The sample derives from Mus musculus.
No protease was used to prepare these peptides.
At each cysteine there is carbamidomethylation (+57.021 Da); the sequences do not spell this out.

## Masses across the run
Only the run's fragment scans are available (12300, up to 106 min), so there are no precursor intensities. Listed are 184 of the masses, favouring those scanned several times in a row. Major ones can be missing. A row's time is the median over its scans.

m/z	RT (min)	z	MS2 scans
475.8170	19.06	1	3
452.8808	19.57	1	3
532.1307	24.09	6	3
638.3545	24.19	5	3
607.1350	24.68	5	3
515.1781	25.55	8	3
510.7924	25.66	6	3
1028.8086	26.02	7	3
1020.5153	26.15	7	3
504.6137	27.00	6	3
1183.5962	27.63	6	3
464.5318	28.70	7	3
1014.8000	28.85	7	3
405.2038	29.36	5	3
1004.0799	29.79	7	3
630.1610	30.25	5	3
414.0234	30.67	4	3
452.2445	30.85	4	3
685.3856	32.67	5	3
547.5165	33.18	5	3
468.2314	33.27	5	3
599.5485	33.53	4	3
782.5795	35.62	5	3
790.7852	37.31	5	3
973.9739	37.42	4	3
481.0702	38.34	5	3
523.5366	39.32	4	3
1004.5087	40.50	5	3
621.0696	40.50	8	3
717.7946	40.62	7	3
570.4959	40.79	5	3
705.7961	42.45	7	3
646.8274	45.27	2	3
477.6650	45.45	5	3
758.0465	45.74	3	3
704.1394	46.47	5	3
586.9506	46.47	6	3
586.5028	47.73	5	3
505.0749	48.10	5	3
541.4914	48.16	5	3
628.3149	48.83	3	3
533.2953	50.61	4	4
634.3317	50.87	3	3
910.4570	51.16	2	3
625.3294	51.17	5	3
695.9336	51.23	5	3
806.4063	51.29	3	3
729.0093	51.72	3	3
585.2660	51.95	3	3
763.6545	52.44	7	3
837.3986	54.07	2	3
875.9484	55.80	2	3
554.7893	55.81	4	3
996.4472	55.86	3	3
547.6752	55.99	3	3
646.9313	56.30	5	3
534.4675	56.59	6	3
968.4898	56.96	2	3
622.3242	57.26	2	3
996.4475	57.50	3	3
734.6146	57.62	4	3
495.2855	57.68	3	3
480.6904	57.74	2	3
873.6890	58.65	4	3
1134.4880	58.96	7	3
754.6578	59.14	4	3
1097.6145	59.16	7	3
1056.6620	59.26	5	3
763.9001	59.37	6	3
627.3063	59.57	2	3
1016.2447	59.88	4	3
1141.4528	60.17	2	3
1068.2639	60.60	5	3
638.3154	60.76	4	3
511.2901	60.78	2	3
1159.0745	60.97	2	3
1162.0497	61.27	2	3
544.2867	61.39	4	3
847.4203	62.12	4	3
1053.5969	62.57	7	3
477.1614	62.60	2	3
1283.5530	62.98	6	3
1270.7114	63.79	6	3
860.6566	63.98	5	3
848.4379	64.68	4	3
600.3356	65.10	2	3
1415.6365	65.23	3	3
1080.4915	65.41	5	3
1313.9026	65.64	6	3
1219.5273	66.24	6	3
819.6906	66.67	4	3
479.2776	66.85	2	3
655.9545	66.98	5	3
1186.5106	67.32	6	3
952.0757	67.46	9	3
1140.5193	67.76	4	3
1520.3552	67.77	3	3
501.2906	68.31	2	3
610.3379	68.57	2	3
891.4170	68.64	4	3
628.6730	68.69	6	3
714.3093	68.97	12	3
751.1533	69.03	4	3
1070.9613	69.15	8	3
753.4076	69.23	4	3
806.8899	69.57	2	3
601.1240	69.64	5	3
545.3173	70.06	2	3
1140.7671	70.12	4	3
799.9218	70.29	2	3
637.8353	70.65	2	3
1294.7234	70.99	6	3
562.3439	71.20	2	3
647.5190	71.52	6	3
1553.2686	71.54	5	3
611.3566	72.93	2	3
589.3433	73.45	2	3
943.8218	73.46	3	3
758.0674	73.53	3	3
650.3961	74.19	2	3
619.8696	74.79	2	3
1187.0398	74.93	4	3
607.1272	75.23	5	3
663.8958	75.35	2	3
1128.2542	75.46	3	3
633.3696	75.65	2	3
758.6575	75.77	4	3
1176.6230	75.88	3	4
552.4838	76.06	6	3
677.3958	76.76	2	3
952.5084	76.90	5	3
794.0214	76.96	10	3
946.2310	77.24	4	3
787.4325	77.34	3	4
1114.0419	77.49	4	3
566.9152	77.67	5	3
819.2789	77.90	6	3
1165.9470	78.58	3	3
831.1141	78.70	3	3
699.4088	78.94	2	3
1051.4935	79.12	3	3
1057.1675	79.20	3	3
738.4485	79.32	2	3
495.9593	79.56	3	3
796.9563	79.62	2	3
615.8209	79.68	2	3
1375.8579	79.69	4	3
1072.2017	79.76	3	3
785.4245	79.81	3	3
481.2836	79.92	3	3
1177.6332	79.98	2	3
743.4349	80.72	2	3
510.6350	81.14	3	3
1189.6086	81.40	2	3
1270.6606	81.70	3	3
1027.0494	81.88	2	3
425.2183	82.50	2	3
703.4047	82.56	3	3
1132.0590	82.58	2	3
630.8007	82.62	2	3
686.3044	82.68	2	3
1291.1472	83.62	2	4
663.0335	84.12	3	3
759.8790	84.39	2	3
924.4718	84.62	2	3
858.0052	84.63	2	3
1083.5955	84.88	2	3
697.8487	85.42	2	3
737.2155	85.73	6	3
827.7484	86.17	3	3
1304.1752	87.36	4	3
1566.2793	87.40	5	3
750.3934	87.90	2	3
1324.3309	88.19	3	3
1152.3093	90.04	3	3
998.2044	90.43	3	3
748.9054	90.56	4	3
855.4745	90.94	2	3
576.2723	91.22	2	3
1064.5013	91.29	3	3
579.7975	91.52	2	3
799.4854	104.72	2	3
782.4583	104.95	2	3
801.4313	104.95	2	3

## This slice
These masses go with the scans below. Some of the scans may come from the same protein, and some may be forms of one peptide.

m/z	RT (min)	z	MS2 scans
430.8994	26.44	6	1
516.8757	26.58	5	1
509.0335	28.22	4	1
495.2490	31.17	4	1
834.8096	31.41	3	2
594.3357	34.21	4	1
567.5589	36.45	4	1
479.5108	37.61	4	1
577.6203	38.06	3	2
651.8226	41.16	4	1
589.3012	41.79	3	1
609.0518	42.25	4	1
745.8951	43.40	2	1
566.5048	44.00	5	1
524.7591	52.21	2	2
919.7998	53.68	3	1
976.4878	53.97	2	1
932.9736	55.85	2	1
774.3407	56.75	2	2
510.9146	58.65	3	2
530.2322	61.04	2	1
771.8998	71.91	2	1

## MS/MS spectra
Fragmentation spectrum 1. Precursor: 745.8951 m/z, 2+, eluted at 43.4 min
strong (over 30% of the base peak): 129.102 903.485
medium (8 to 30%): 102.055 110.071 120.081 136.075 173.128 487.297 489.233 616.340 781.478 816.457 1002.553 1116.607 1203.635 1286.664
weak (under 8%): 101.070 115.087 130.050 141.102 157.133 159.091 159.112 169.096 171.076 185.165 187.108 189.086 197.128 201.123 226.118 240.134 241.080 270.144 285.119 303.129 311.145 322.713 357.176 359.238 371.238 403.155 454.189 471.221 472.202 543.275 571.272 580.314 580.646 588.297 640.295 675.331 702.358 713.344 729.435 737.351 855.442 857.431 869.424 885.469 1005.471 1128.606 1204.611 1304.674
Peaks accounted for: 359.238 is y(3) +RAL, 487.297 is y(5) +GA, 616.340 is y(6) +E, 729.435 is y(7) +L, 816.457 is y(8) +S, 903.485 is y(9) +S, 1002.553 is y(10) +V, 1116.607 is y(11) +N, 1203.635 is y(12) +S, 1304.674 is y(13) +T, 187.108 is b(2) +VS, 489.233 is b(5) +TSN, 588.297 is b(6) +V, 675.331 is b(7) +S, 885.469 is y(9)-H2O, 1286.664 is y(13)-H2O, 169.096 is b(2)-H2O, 270.144 is b(3)-H2O, 357.176 is b(4)-H2O, 471.221 is b(5)-H2O, 472.202 is b(5)-NH3, 571.272 is b(6)-NH3, 857.431 is b(9)-H2O, 159.112 is a(2), 171.076 is int ST-H2O, 173.128 is int SL-CO, 189.086 is int ST, 201.123 is int SL, 285.119 is int TSN-H2O, 303.129 is int TSN, 102.055 is imm. E
What it could be:
1. VSTSNVSSLEGARAL (prob. 0.99)

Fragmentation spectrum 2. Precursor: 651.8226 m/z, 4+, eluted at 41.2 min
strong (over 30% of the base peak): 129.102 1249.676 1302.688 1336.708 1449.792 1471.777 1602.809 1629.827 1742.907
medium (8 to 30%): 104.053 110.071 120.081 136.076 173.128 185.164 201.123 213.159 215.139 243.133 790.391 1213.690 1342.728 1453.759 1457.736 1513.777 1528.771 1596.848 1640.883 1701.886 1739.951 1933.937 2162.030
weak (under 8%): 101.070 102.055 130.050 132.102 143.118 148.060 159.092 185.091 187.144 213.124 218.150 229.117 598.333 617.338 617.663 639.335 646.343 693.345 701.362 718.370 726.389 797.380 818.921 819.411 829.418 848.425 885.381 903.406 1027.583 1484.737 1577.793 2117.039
Peaks accounted for: 218.150 is y(2) +KA, 1027.583 is y(9), 1213.690 is y(11) +SV, 1342.728 is y(12) +E, 1471.777 is y(13) +E, 1602.809 is y(14) +M, 1701.886 is y(15) +V, 2162.030 is y(19), 201.123 is b(2) +VT, 1453.759 is y(13)-H2O, 885.381 is b(8)-H2O, 173.128 is a(2), 102.055 is imm. E, 104.053 is imm. M, 110.071 is imm. H
What it could be:
1. VTIEEDDTVMEESVESHSKKIKA (prob. 0.90)

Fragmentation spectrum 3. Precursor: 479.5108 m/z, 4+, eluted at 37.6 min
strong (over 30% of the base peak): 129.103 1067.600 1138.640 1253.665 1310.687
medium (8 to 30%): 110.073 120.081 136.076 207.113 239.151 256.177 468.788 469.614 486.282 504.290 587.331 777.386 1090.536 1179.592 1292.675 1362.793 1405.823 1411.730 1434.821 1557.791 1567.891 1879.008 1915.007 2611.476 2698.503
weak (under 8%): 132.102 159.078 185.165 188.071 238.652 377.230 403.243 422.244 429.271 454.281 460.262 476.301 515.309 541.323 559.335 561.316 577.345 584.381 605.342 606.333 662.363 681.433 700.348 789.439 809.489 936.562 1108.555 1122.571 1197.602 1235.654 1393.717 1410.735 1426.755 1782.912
Peaks accounted for: 132.102 is y(1) +L, 936.562 is y(8), 468.788 is y(8)++, 1067.600 is y(9) +M, 1138.640 is y(10) +A, 1253.665 is y(11) +D, 1310.687 is y(12) +G, 1411.730 is y(13) +T, 256.177 is b(2) +VR, 403.243 is b(3) +F, 504.290 is b(4) +T, 605.342 is b(5) +T, 662.363 is b(6) +G, 777.386 is b(7) +D, 561.316 is y(10)-NH3++, 1235.654 is y(11)-H2O, 1292.675 is y(12)-H2O, 1393.717 is y(13)-H2O, 239.151 is b(2)-NH3, 486.282 is b(4)-H2O, 587.331 is b(5)-H2O, 476.301 is a(4), 577.345 is a(5), 1915.007 is prec, 120.081 is imm. F
What it could be:
1. VRFTTGDAMSKRSKFAL (prob. 0.99)

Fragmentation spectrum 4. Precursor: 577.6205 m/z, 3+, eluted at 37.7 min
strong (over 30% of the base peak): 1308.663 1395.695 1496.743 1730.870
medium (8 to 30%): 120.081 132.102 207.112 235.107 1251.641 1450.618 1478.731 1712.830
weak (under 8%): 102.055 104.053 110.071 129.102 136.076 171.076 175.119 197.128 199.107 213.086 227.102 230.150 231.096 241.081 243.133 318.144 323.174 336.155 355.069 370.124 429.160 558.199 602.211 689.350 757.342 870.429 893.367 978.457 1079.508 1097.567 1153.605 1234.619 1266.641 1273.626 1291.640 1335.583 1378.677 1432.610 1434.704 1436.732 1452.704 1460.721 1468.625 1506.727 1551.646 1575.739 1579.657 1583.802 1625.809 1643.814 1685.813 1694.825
Peaks accounted for: 175.119 is y(1) +R, 757.342 is y(7), 870.429 is y(8) +I, 1097.567 is y(10) +AR, 1251.641 is y(12) +PG, 1308.663 is y(13) +G, 1395.695 is y(14) +S, 1496.743 is y(15) +T, 1643.814 is y(16) +F, 235.107 is b(2) +SF, 336.155 is b(3) +T, 1234.619 is y(12)-NH3, 1291.640 is y(13)-NH3, 1378.677 is y(14)-NH3, 689.350 is y(14)-H2O++, 1478.731 is y(15)-H2O, 1625.809 is y(16)-H2O, 318.144 is b(3)-H2O, 207.112 is a(2), 120.081 is imm. F
What it could be:
1. SFTSGPGARISSSSFSR (prob. 0.99)

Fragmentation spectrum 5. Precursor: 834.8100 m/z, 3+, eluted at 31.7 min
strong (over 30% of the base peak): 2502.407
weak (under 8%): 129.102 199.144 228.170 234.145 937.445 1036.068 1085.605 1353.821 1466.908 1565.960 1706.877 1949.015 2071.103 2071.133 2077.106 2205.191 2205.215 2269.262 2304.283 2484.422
Peaks accounted for: 234.145 is y(2) +SK, 937.445 is y(9), 1706.877 is y(16), 1949.015 is y(18) +IE, 2077.106 is y(19) +K, 2205.215 is y(20) +K, 2304.283 is y(21) +V, 199.144 is b(2) +VV, 1353.821 is b(12), 1466.908 is b(13) +L, 1565.960 is b(14) +V, 2071.133 is b(19), 1036.068 is b(19)++, 1085.605 is b(20)++ +V, 2269.262 is b(21) +V, 129.102 is y(1)-H2O, 2502.407 is prec
What it could be:
1. VVVKKIETRDGKLVSESSDVVSK (prob. 0.99)

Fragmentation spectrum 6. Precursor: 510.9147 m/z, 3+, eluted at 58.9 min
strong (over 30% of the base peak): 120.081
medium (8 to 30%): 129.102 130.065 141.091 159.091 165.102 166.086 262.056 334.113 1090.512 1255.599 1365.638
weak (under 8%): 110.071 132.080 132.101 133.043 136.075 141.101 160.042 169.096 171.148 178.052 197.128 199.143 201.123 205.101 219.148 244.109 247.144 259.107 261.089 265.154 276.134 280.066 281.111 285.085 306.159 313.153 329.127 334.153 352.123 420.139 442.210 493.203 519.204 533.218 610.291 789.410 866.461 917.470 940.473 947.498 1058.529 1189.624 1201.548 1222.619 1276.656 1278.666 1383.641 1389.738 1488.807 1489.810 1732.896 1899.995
Peaks accounted for: 166.086 is y(1) +F, 281.111 is y(2) +D, 1255.599 is y(9), 1383.641 is y(10) +Q, 276.134 is b(2) +FQ, 917.470 is b(7), 1365.638 is b(10) +FWD, 259.107 is b(2)-NH3, 306.159 is int WF-CO, 334.153 is int WF, 120.081 is imm. F, 159.091 is imm. W
What it could be:
1. FQGNRKWFWDF (prob. 0.85)

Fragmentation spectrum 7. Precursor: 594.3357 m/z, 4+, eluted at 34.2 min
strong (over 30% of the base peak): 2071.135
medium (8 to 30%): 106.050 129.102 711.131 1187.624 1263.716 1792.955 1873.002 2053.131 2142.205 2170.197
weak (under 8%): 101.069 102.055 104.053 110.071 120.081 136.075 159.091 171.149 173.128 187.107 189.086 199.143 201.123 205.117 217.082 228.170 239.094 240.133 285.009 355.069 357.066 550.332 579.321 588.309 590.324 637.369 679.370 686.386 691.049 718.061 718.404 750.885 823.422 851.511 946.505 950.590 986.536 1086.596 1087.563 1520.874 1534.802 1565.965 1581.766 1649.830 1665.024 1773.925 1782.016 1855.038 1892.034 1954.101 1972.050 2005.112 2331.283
Against scan 5, the neutral mass is about 128.09 Da lighter. The peaks in common include scan 5's b(2), b(14) and b(19). Shifted by that mass: scan 5's y(2) to 106.050 (y(1) here).
Peaks accounted for: 106.050 is y(1) +S, 205.117 is y(2) +V, 199.143 is b(2) +VV, 1565.965 is b(14), 2071.135 is b(19), 691.049 is b(19)+++, 2170.197 is b(20) +V, 187.107 is y(2)-H2O, 2053.131 is b(19)-H2O, 171.149 is a(2), 2142.205 is a(20), 189.086 is int SE-CO, 217.082 is int SE, 228.170 is int VK, 102.055 is imm. E
What it could be:
1. VVVKKIETRDGKLVSESSDVVS (prob. 0.90)

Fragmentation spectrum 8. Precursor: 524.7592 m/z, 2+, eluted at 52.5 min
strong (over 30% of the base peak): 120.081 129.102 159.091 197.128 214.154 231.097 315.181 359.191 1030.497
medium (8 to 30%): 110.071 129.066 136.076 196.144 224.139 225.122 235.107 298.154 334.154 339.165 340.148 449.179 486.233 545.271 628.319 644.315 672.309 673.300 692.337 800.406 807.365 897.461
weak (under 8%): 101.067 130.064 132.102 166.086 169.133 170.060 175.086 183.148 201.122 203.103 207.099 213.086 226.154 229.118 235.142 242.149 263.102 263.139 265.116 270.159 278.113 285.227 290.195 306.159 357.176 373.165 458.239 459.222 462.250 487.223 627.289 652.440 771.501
Peaks accounted for: 231.097 is y(2) +PD, 359.191 is y(3) +K, 545.271 is y(4) +W, 692.337 is y(5) +F, 807.365 is y(6) +D, 242.149 is b(2) +QI, 357.176 is b(3) +D, 458.239 is b(7)++, 213.086 is y(2)-H2O, 224.139 is b(2)-H2O, 225.122 is b(2)-NH3, 339.165 is b(3)-H2O, 340.148 is b(3)-NH3, 486.233 is b(4)-H2O, 672.309 is b(5)-H2O, 673.300 is b(5)-NH3, 800.406 is b(6)-H2O, 897.461 is b(7)-H2O, 214.154 is a(2), 201.122 is int ID-CO, 226.154 is int KP, 229.118 is int ID, 235.107 is int DF-CO, 263.102 is int DF, 306.159 is int FW-CO, 315.181 is int WK, 334.154 is int FW, 449.179 is int DFW, 462.250 is int FWK, 120.081 is imm. F, 159.091 is imm. W
What it could be:
1. QIDFWKPD (prob. 0.98)

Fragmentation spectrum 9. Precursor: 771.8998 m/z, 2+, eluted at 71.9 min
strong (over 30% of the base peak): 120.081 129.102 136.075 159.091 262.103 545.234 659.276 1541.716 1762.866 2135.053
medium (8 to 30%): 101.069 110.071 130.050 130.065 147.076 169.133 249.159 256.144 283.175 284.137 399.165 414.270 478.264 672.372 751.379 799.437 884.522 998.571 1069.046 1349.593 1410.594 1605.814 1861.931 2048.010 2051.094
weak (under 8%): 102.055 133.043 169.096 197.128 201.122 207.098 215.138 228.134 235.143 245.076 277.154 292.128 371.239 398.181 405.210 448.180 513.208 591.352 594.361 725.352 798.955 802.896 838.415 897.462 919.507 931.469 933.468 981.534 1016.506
Peaks accounted for: 147.076 is y(1) +Q, 262.103 is y(2) +D, 448.180 is y(3) +W, 545.234 is y(4) +P, 659.276 is y(5) +N, 277.154 is b(2) +LY, 405.210 is b(3) +Q, 672.372 is b(6) +GPI, 884.522 is b(8) +VL, 998.571 is b(9) +N, 130.050 is y(1)-NH3, 245.076 is y(2)-NH3, 981.534 is b(9)-NH3, 249.159 is a(2), 398.181 is int NPW, 399.165 is int PWD, 513.208 is int NPWD, 101.069 is imm. Q, 136.075 is imm. Y, 159.091 is imm. W
What it could be:
1. LYQGPIVLNPWDQ (prob. 0.99)

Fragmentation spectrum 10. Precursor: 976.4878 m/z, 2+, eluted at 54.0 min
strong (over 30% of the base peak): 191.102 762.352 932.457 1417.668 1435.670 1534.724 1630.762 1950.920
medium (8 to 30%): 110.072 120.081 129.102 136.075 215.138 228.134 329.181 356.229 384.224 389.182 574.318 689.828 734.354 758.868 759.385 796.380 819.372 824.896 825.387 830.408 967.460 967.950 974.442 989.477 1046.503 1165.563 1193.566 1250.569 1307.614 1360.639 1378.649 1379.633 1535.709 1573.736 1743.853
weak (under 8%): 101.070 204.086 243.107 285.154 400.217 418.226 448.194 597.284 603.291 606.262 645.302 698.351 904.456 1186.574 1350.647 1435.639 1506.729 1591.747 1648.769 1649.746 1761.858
Peaks accounted for: 191.102 is y(2) +TA, 418.226 is y(5) +GGI, 574.318 is y(7) +GV, 759.385 is y(10) +GGA, 448.194 is b(4), 606.262 is b(6) +GT, 762.352 is b(8) +GV, 819.372 is b(9) +G, 932.457 is b(10) +L, 989.477 is b(11) +G, 1046.503 is b(12) +G, 1193.566 is b(13) +F, 597.284 is b(13)++, 1250.569 is b(14) +G, 1307.614 is b(15) +G, 1378.649 is b(16) +A, 689.828 is b(16)++, 1435.670 is b(17) +G, 1534.724 is b(18) +V, 1591.747 is b(19) +G, 796.380 is b(19)++, 1648.769 is b(20) +G, 824.896 is b(20)++, 1761.858 is b(21) +I, 400.217 is y(5)-H2O, 698.351 is b(8)-CH4SO, 645.302 is b(15)-H2O++, 1360.639 is b(16)-H2O, 1417.668 is b(17)-H2O, 758.868 is b(18)-H2O++, 1573.736 is b(19)-H2O, 1630.762 is b(20)-H2O, 1743.853 is b(21)-H2O, 734.354 is a(8), 904.456 is a(10), 1350.647 is a(16), 1506.729 is a(18), 967.460 is prec-H2O++, 967.950 is prec-NH3++, 215.138 is int IT, 228.134 is int GLG, 243.107 is int GGAG, 285.154 is int GLGG, 329.181 is int GGIT, 120.081 is imm. F
What it could be:
1. RGSM[+15.9949]GTGVGLGGFGGAGVGGITA (prob. 0.99)

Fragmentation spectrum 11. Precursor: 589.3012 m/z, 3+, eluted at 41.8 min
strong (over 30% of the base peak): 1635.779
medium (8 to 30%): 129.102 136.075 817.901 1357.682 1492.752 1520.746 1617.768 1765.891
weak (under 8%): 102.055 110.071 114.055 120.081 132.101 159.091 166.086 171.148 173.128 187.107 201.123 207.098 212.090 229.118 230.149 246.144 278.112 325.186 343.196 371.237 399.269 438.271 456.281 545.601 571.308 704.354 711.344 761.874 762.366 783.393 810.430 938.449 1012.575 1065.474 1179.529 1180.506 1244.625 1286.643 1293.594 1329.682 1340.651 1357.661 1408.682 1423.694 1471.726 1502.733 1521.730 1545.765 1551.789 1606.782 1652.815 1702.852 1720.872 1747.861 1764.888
Peaks accounted for: 132.101 is y(1) +L, 246.144 is y(2) +N, 938.449 is y(8), 1423.694 is y(12), 1551.789 is y(13) +K, 114.055 is b(1) +[+42.0106]-A, 343.196 is b(3) +TK, 456.281 is b(4) +I, 571.308 is b(5) +D, 1286.643 is b(11), 1357.682 is b(12) +A, 1520.746 is b(13) +Y, 817.901 is b(14)++ +N, 229.118 is y(2)-NH3, 1293.594 is y(11)-NH3, 325.186 is b(3)-H2O, 438.271 is b(4)-H2O, 810.430 is b(7)-H2O, 1340.651 is b(12)-NH3, 1502.733 is b(13)-H2O, 1617.768 is b(14)-NH3, 187.107 is a(2), 1329.682 is a(12), 1492.752 is a(13), 1765.891 is prec, 102.055 is imm. E, 136.075 is imm. Y
What it could be:
1. [+42.0106]-ATKIDKEACRAAYNL (prob. 0.99)

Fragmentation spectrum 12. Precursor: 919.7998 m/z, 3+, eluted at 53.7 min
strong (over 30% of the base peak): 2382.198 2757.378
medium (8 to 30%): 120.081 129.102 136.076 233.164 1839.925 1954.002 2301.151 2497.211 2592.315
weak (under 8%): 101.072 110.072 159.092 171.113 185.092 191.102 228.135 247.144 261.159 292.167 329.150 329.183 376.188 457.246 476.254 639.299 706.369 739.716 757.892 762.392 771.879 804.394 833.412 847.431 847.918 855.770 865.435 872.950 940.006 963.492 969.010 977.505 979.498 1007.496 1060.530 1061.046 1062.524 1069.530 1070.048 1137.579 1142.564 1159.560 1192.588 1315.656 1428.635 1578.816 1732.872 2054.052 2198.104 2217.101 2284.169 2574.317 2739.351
Peaks accounted for: 329.150 is y(2) +YF, 457.246 is y(3) +K, 804.394 is y(6) +PSY, 2198.104 is y(19), 2382.198 is y(21) +PS, 2497.211 is y(22) +D, 261.159 is b(2) +FL, 376.188 is b(3) +D, 1954.002 is b(18), 977.505 is b(18)++, 1069.530 is b(20)++ +PS, 2301.151 is b(21) +Y, 2592.315 is b(23) +KY, 1062.524 is y(18)-NH3++, 1060.530 is b(20)-H2O++, 1061.046 is b(20)-NH3++, 1142.564 is b(21)-NH3++, 2574.317 is b(23)-H2O, 233.164 is a(2), 2757.378 is prec, 185.092 is int PS, 228.135 is int IN, 292.167 is int YK, 476.254 is int PSYK, 120.081 is imm. F, 136.076 is imm. Y
What it could be:
1. FLDPSGKVRPEIINESGNPSYKYF (prob. 0.90)

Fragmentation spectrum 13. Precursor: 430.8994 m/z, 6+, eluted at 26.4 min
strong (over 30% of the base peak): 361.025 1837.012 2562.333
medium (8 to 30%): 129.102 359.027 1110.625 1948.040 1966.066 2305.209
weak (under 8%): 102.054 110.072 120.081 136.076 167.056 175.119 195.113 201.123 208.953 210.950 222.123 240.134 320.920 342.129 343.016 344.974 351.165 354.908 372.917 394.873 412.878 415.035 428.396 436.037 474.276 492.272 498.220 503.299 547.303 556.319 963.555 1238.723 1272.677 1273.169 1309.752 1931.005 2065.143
Peaks accounted for: 175.119 is y(1) +R, 963.555 is y(9), 1110.625 is y(10) +F, 1238.723 is y(11) +K, 1309.752 is y(12) +A, 1837.012 is y(16), 1966.066 is y(17) +E, 2065.143 is y(18) +V, 547.303 is y(10)-NH3++, 1948.040 is y(17)-H2O, 2305.209 is y(20)-H2O, 240.134 is b(2)-H2O, 498.220 is b(4)-H2O, 102.054 is a(1), 110.072 is imm. H, 120.081 is imm. F
What it could be:
1. EKEEVEFRSHAKFAGPRPRGPR (prob. 0.90)

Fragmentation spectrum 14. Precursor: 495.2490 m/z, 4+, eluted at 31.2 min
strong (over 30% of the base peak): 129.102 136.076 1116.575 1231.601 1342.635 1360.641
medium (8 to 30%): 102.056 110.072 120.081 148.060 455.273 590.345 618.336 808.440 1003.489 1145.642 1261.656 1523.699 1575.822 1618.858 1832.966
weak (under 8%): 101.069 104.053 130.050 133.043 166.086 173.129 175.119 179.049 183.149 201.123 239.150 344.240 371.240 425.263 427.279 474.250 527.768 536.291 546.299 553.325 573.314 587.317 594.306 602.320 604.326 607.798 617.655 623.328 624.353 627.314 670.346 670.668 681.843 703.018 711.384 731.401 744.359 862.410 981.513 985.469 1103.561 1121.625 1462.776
Peaks accounted for: 148.060 is y(1) +E, 1003.489 is y(9), 1116.575 is y(10) +I, 1231.601 is y(11) +D, 1360.641 is y(12) +E, 1523.699 is y(13) +Y, 455.273 is b(4), 618.336 is b(5) +Y, 862.410 is b(7) +ED, 130.050 is y(1)-H2O, 1342.635 is y(12)-H2O, 239.150 is b(2)-NH3, 427.279 is a(4), 101.069 is imm. Q, 102.056 is imm. E, 136.076 is imm. Y
What it could be:
1. VRAQYEDIANRSRAEAE (prob. 0.90)

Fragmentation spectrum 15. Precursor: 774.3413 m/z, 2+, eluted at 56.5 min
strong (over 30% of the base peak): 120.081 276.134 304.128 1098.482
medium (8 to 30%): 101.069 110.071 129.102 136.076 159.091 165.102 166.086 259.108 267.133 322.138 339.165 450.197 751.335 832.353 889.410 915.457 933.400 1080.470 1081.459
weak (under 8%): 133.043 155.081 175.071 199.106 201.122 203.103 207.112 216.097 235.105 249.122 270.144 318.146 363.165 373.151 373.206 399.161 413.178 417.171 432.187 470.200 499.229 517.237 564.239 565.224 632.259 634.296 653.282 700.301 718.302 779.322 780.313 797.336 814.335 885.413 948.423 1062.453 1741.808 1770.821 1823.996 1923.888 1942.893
Peaks accounted for: 166.086 is y(1) +F, 267.133 is y(2) +T, 653.282 is y(7), 797.336 is y(9) +GS, 1098.482 is y(12) +PGF, 175.071 is b(2) +SS, 322.138 is b(3) +F, 450.197 is b(4) +Q, 751.335 is b(7) +PGF, 1080.470 is b(12), 249.122 is y(2)-H2O, 363.165 is y(3)-H2O, 564.239 is y(6)-H2O, 565.224 is y(6)-NH3, 779.322 is y(9)-H2O, 780.313 is y(9)-NH3, 1081.459 is y(12)-NH3, 304.128 is b(3)-H2O, 432.187 is b(4)-H2O, 948.423 is b(10)-H2O, 1062.453 is b(12)-H2O, 155.081 is int PG, 207.112 is int SF-CO, 216.097 is int NT, 235.105 is int SF, 276.134 is int FQ, 517.237 is int PGFGSA, 120.081 is imm. F
What it could be:
1. SSFQPGFGSAGGSNTF (prob. 0.99)

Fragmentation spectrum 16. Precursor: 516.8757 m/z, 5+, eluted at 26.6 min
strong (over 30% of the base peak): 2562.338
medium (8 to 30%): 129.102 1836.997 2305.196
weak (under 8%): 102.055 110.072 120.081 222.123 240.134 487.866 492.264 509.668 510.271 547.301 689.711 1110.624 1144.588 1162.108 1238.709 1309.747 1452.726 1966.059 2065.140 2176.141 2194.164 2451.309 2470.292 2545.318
The same neutral mass as scan 13, at another charge and at about the same time. Shared peaks include scan 13's y(10), y(11), y(12), y(16), y(17) and y(18).
Peaks accounted for: 1110.624 is y(10), 1238.709 is y(11) +K, 1309.747 is y(12) +A, 1836.997 is y(16), 1966.059 is y(17) +E, 2065.140 is y(18) +V, 2194.164 is y(19) +E, 1162.108 is y(20)++ +E, 2451.309 is y(21) +K, 547.301 is y(10)-NH3++, 2176.141 is y(19)-H2O, 2305.196 is y(20)-H2O, 240.134 is b(2)-H2O, 1452.726 is b(12)-H2O, 102.055 is a(1), 110.072 is imm. H, 120.081 is imm. F
What it could be:
1. EKEEVEFRSHAKFAGPRPRGPR (prob. 0.90)

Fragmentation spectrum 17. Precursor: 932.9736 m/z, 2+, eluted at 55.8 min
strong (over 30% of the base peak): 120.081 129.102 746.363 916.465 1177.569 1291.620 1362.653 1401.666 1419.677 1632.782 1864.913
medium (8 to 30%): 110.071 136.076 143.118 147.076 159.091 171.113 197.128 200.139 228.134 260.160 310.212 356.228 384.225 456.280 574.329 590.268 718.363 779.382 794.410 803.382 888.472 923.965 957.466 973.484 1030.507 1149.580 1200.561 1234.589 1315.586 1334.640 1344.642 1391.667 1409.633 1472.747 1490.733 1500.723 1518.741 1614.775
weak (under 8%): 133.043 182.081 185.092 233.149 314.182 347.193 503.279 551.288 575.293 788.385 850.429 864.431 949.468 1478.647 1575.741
Peaks accounted for: 233.149 is y(2) +IT, 347.193 is y(4) +GG, 503.279 is y(6) +GV, 949.468 is y(12), 590.268 is b(6), 746.363 is b(8) +GV, 803.382 is b(9) +G, 916.465 is b(10) +L, 973.484 is b(11) +G, 1030.507 is b(12) +G, 1177.569 is b(13) +F, 1234.589 is b(14) +G, 1291.620 is b(15) +G, 1362.653 is b(16) +A, 1419.677 is b(17) +G, 1518.741 is b(18) +V, 1575.741 is b(19) +G, 788.385 is b(19)++, 1632.782 is b(20) +G, 1344.642 is b(16)-H2O, 1401.666 is b(17)-H2O, 1500.723 is b(18)-H2O, 779.382 is b(19)-H2O++, 1614.775 is b(20)-H2O, 864.431 is b(21)-H2O++, 718.363 is a(8), 888.472 is a(10), 1149.580 is a(13), 923.965 is prec-H2O++, 143.118 is int GL-CO, 171.113 is int GL, 228.134 is int GLG, 120.081 is imm. F
What it could be:
1. RGSMGTGVGLGGFGGAGVGGIT (prob. 0.99)

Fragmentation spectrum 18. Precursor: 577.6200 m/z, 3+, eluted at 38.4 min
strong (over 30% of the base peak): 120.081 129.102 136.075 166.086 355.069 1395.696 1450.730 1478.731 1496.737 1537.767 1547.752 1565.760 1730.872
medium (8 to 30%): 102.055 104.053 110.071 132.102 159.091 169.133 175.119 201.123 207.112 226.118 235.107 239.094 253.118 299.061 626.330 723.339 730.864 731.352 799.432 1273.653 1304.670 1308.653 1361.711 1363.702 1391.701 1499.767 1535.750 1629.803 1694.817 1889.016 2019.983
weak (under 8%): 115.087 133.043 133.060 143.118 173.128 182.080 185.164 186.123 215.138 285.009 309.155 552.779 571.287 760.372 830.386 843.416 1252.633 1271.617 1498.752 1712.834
Peaks accounted for: 166.086 is y(1) +F, 253.118 is y(2) +S, 723.339 is b(7), 552.779 is b(11)++, 1304.670 is b(13) +IS, 1391.701 is b(14) +S, 1478.731 is b(15) +S, 1565.760 is b(16) +S, 235.107 is y(2)-H2O, 730.864 is b(15)-H2O++, 731.352 is b(15)-NH3++, 1547.752 is b(16)-H2O, 1363.702 is a(14), 1450.730 is a(15), 1537.767 is a(16), 226.118 is int PGA, 120.081 is imm. F
What it could be:
1. SRSFTSGPGARISSSSF (prob. 0.90)

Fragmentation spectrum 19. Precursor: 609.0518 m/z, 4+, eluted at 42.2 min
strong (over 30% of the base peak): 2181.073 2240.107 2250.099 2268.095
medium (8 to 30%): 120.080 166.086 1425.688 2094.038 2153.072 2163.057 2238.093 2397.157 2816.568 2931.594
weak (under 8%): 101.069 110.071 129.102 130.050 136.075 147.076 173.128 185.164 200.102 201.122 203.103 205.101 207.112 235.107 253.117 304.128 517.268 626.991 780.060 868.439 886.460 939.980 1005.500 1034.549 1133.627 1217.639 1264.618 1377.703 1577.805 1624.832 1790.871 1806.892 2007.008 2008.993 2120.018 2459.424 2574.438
Compared with scan 18, this peptide measures about 702.34 Da heavier. The peaks in common include that scan's y(1) and y(2). Shifted by that mass: that scan's b(7) to 1425.688 (b(14) here), b(13) to 2007.008 (b(20) here), b(14) to 2094.038 (b(21) here), b(15) to 2181.073 (b(22) here), b(16) to 2268.095 (b(23) here).
Peaks accounted for: 166.086 is y(1) +F, 253.117 is y(2) +S, 1425.688 is b(14), 1806.892 is b(18), 2007.008 is b(20) +IS, 2094.038 is b(21) +S, 2181.073 is b(22) +S, 2268.095 is b(23) +S, 235.107 is y(2)-H2O, 2163.057 is b(22)-H2O, 2250.099 is b(23)-H2O, 2153.072 is a(22), 2240.107 is a(23), 173.128 is int IS-CO, 201.122 is int IS, 120.080 is imm. F
What it could be:
1. SGPRAFSSRSFTSGPGARISSSSF (prob. 0.90)

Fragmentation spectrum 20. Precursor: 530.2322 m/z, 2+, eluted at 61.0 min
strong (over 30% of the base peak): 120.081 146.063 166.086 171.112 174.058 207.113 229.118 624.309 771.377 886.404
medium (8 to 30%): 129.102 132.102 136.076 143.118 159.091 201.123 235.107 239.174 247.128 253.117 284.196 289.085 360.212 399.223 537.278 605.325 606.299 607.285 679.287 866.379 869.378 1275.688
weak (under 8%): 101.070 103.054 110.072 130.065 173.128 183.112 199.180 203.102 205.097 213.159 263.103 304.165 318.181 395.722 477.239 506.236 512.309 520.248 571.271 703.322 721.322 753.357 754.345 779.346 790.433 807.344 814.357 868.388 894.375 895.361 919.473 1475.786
Peaks accounted for: 166.086 is y(1) +F, 253.117 is y(2) +S, 537.278 is y(4) +RQ, 624.309 is y(5) +S, 771.377 is y(6) +F, 886.404 is y(7) +D, 174.058 is b(1) +[+42.0106]-M, 289.085 is b(2) +D, 679.287 is b(5) +FSR, 807.344 is b(6) +Q, 894.375 is b(7) +S, 235.107 is y(2)-H2O, 520.248 is y(4)-NH3, 606.299 is y(5)-H2O, 607.285 is y(5)-NH3, 754.345 is y(6)-NH3, 868.388 is y(7)-H2O, 869.378 is y(7)-NH3, 146.063 is a(1), 779.346 is a(6), 866.379 is a(7), 263.103 is int DF, 506.236 is int DFSR, 101.070 is imm. Q, 120.081 is imm. F
What it could be:
1. [+42.0106]-MDFSRQSF (prob. 0.99)

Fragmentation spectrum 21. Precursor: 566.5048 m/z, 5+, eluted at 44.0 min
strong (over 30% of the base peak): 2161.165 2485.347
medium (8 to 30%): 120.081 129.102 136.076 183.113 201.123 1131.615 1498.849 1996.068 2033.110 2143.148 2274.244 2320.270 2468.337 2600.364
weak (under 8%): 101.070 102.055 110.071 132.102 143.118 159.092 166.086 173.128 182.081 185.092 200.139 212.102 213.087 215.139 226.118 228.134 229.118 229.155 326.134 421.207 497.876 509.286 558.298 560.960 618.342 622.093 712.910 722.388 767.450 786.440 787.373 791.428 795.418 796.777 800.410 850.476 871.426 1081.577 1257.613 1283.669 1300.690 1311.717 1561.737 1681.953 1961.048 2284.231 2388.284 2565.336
Peaks accounted for: 166.086 is y(1) +F, 722.388 is y(6), 850.476 is y(7) +K, 2033.110 is y(17), 2161.165 is y(18) +Q, 2274.244 is y(19) +I, 2388.284 is y(20) +N, 796.777 is y(20)+++, 2485.347 is y(21) +P, 497.876 is y(21)^5, 2600.364 is y(22) +D, 1300.690 is y(22)++, 229.118 is b(2) +EV, 2143.148 is y(18)-H2O, 2468.337 is y(21)-NH3, 326.134 is b(3)-H2O, 102.055 is a(1), 201.123 is a(2), 185.092 is int DP-CO, 200.139 is int NI-CO, 212.102 is int PN, 213.087 is int DP, 228.134 is int NI, 101.070 is imm. Q, 120.081 is imm. F
What it could be:
1. EVDPNIQAVRTQEKEQIKSLNNKF (prob. 0.90)

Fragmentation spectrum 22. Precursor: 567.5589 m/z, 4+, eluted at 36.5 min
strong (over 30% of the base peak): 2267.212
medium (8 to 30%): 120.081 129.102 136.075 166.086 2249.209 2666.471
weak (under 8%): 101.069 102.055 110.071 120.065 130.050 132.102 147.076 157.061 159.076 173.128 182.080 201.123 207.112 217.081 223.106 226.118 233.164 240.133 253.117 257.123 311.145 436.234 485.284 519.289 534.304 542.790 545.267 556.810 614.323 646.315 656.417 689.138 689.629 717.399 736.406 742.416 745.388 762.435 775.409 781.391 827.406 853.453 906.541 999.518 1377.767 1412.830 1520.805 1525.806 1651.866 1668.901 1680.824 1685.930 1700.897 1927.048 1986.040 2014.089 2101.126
Peaks accounted for: 166.086 is y(1) +F, 253.117 is y(2) +S, 827.406 is y(7), 1525.806 is y(13), 542.790 is y(18)++++, 485.284 is b(4), 614.323 is b(5) +E, 742.416 is b(6) +K, 436.234 is b(7)++ +E, 999.518 is b(8) +Q, 556.810 is b(9)++ +I, 1668.901 is b(14), 120.081 is b(2)-NH3++, 853.453 is b(7)-H2O, 1651.866 is b(14)-NH3, 1927.048 is b(16)-NH3, 2267.212 is prec, 101.069 is imm. Q, 102.055 is imm. E
What it could be:
1. VRTQEKEQIKSLNNKFASF (prob. 0.99)

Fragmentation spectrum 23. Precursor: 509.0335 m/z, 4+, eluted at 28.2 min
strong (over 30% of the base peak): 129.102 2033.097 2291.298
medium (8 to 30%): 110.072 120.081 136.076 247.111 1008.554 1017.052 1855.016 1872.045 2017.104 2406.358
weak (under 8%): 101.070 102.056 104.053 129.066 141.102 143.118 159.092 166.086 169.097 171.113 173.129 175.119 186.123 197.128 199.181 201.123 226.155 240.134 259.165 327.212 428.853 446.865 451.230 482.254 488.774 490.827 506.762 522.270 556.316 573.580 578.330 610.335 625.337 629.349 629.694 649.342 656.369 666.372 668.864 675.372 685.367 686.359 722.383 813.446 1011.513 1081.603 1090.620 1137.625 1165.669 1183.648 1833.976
Peaks accounted for: 166.086 is y(1) +F, 522.270 is y(4) +NNK, 722.383 is y(6) +SL, 171.113 is b(2) +AV, 327.212 is b(3) +R, 556.316 is b(5) +TQ, 685.367 is b(6) +E, 813.446 is b(7) +K, 1183.648 is b(10) +EQI, 656.369 is b(11)++ +K, 666.372 is y(11)-NH3++, 143.118 is a(2), 101.070 is imm. Q, 102.056 is imm. E, 120.081 is imm. F
What it could be:
1. AVRTQEKEQIKSLNNKF (prob. 0.90)

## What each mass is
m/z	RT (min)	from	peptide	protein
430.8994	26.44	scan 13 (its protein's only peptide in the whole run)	EKEEVEFRSHAKFAGPRPRGPR	Gip (rests on one peptide)
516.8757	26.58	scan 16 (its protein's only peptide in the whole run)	EKEEVEFRSHAKFAGPRPRGPR	Gip (rests on one peptide)
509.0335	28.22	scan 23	AVRTQEKEQIKSLNNKF	Krt8 (or a close relative)
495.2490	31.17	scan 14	VRAQYEDIANRSRAEAE	Krt8 (or a close relative)
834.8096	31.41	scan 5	VVVKKIETRDGKLVSESSDVVSK	Krt8 (or a close relative)
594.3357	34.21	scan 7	VVVKKIETRDGKLVSESSDVVS	Krt8 (or a close relative)
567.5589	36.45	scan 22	VRTQEKEQIKSLNNKFASF	Krt8 (or a close relative)
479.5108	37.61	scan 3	VRFTTGDAMSKRSKFAL	Cotl1
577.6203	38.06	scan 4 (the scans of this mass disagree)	SFTSGPGARISSSSFSR	Krt8 (or a close relative)
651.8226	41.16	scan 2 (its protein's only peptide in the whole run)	VTIEEDDTVMEESVESHSKKIKA	Nans (rests on one peptide)
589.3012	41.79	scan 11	[+42.0106]-ATKIDKEACRAAYNL	Cotl1
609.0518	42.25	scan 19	SGPRAFSSRSFTSGPGARISSSSF	Krt8 (or a close relative)
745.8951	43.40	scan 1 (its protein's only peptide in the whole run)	VSTSNVSSLEGARAL	Fasn (rests on one peptide)
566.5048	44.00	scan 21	EVDPNIQAVRTQEKEQIKSLNNKF	Krt8 (or a close relative)
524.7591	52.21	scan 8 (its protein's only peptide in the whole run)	QIDFWKPD	Cpb1 (rests on one peptide)
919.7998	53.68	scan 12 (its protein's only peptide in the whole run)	FLDPSGKVRPEIINESGNPSYKYF	Txndc12 (rests on one peptide)
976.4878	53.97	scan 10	RGSM[+15.9949]GTGVGLGGFGGAGVGGITA	Krt8 (or a close relative)
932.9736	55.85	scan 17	RGSMGTGVGLGGFGGAGVGGIT	Krt8 (or a close relative)
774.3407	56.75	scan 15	SSFQPGFGSAGGSNTF	Krt8 (or a close relative)
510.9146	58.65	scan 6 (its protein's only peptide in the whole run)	FQGNRKWFWDF	Hpx (rests on one peptide)
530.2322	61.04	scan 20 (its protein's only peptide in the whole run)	[+42.0106]-MDFSRQSF	Krt20 (or a close relative) (rests on one peptide)
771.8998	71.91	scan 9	LYQGPIVLNPWDQ	CSN1S2 of Bos taurus, a contaminant

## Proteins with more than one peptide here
- Scans 3 and 11: 2 peptides of Coactosin-like protein (Cotl1, Q9CQI6). These scans cover residues 2-16 and 62-78 of its 142 residues.
- Scans 4, 5, 7, 10, 14, 15, 17, 18, 19, 21, 22 and 23: 12 peptides of Keratin, type II cytoskeletal 8 (Krt8, P11679). These scans cover residues 15-40, 49-71, 85-111, 269-285, 446-461 and 468-490 of its 490 residues.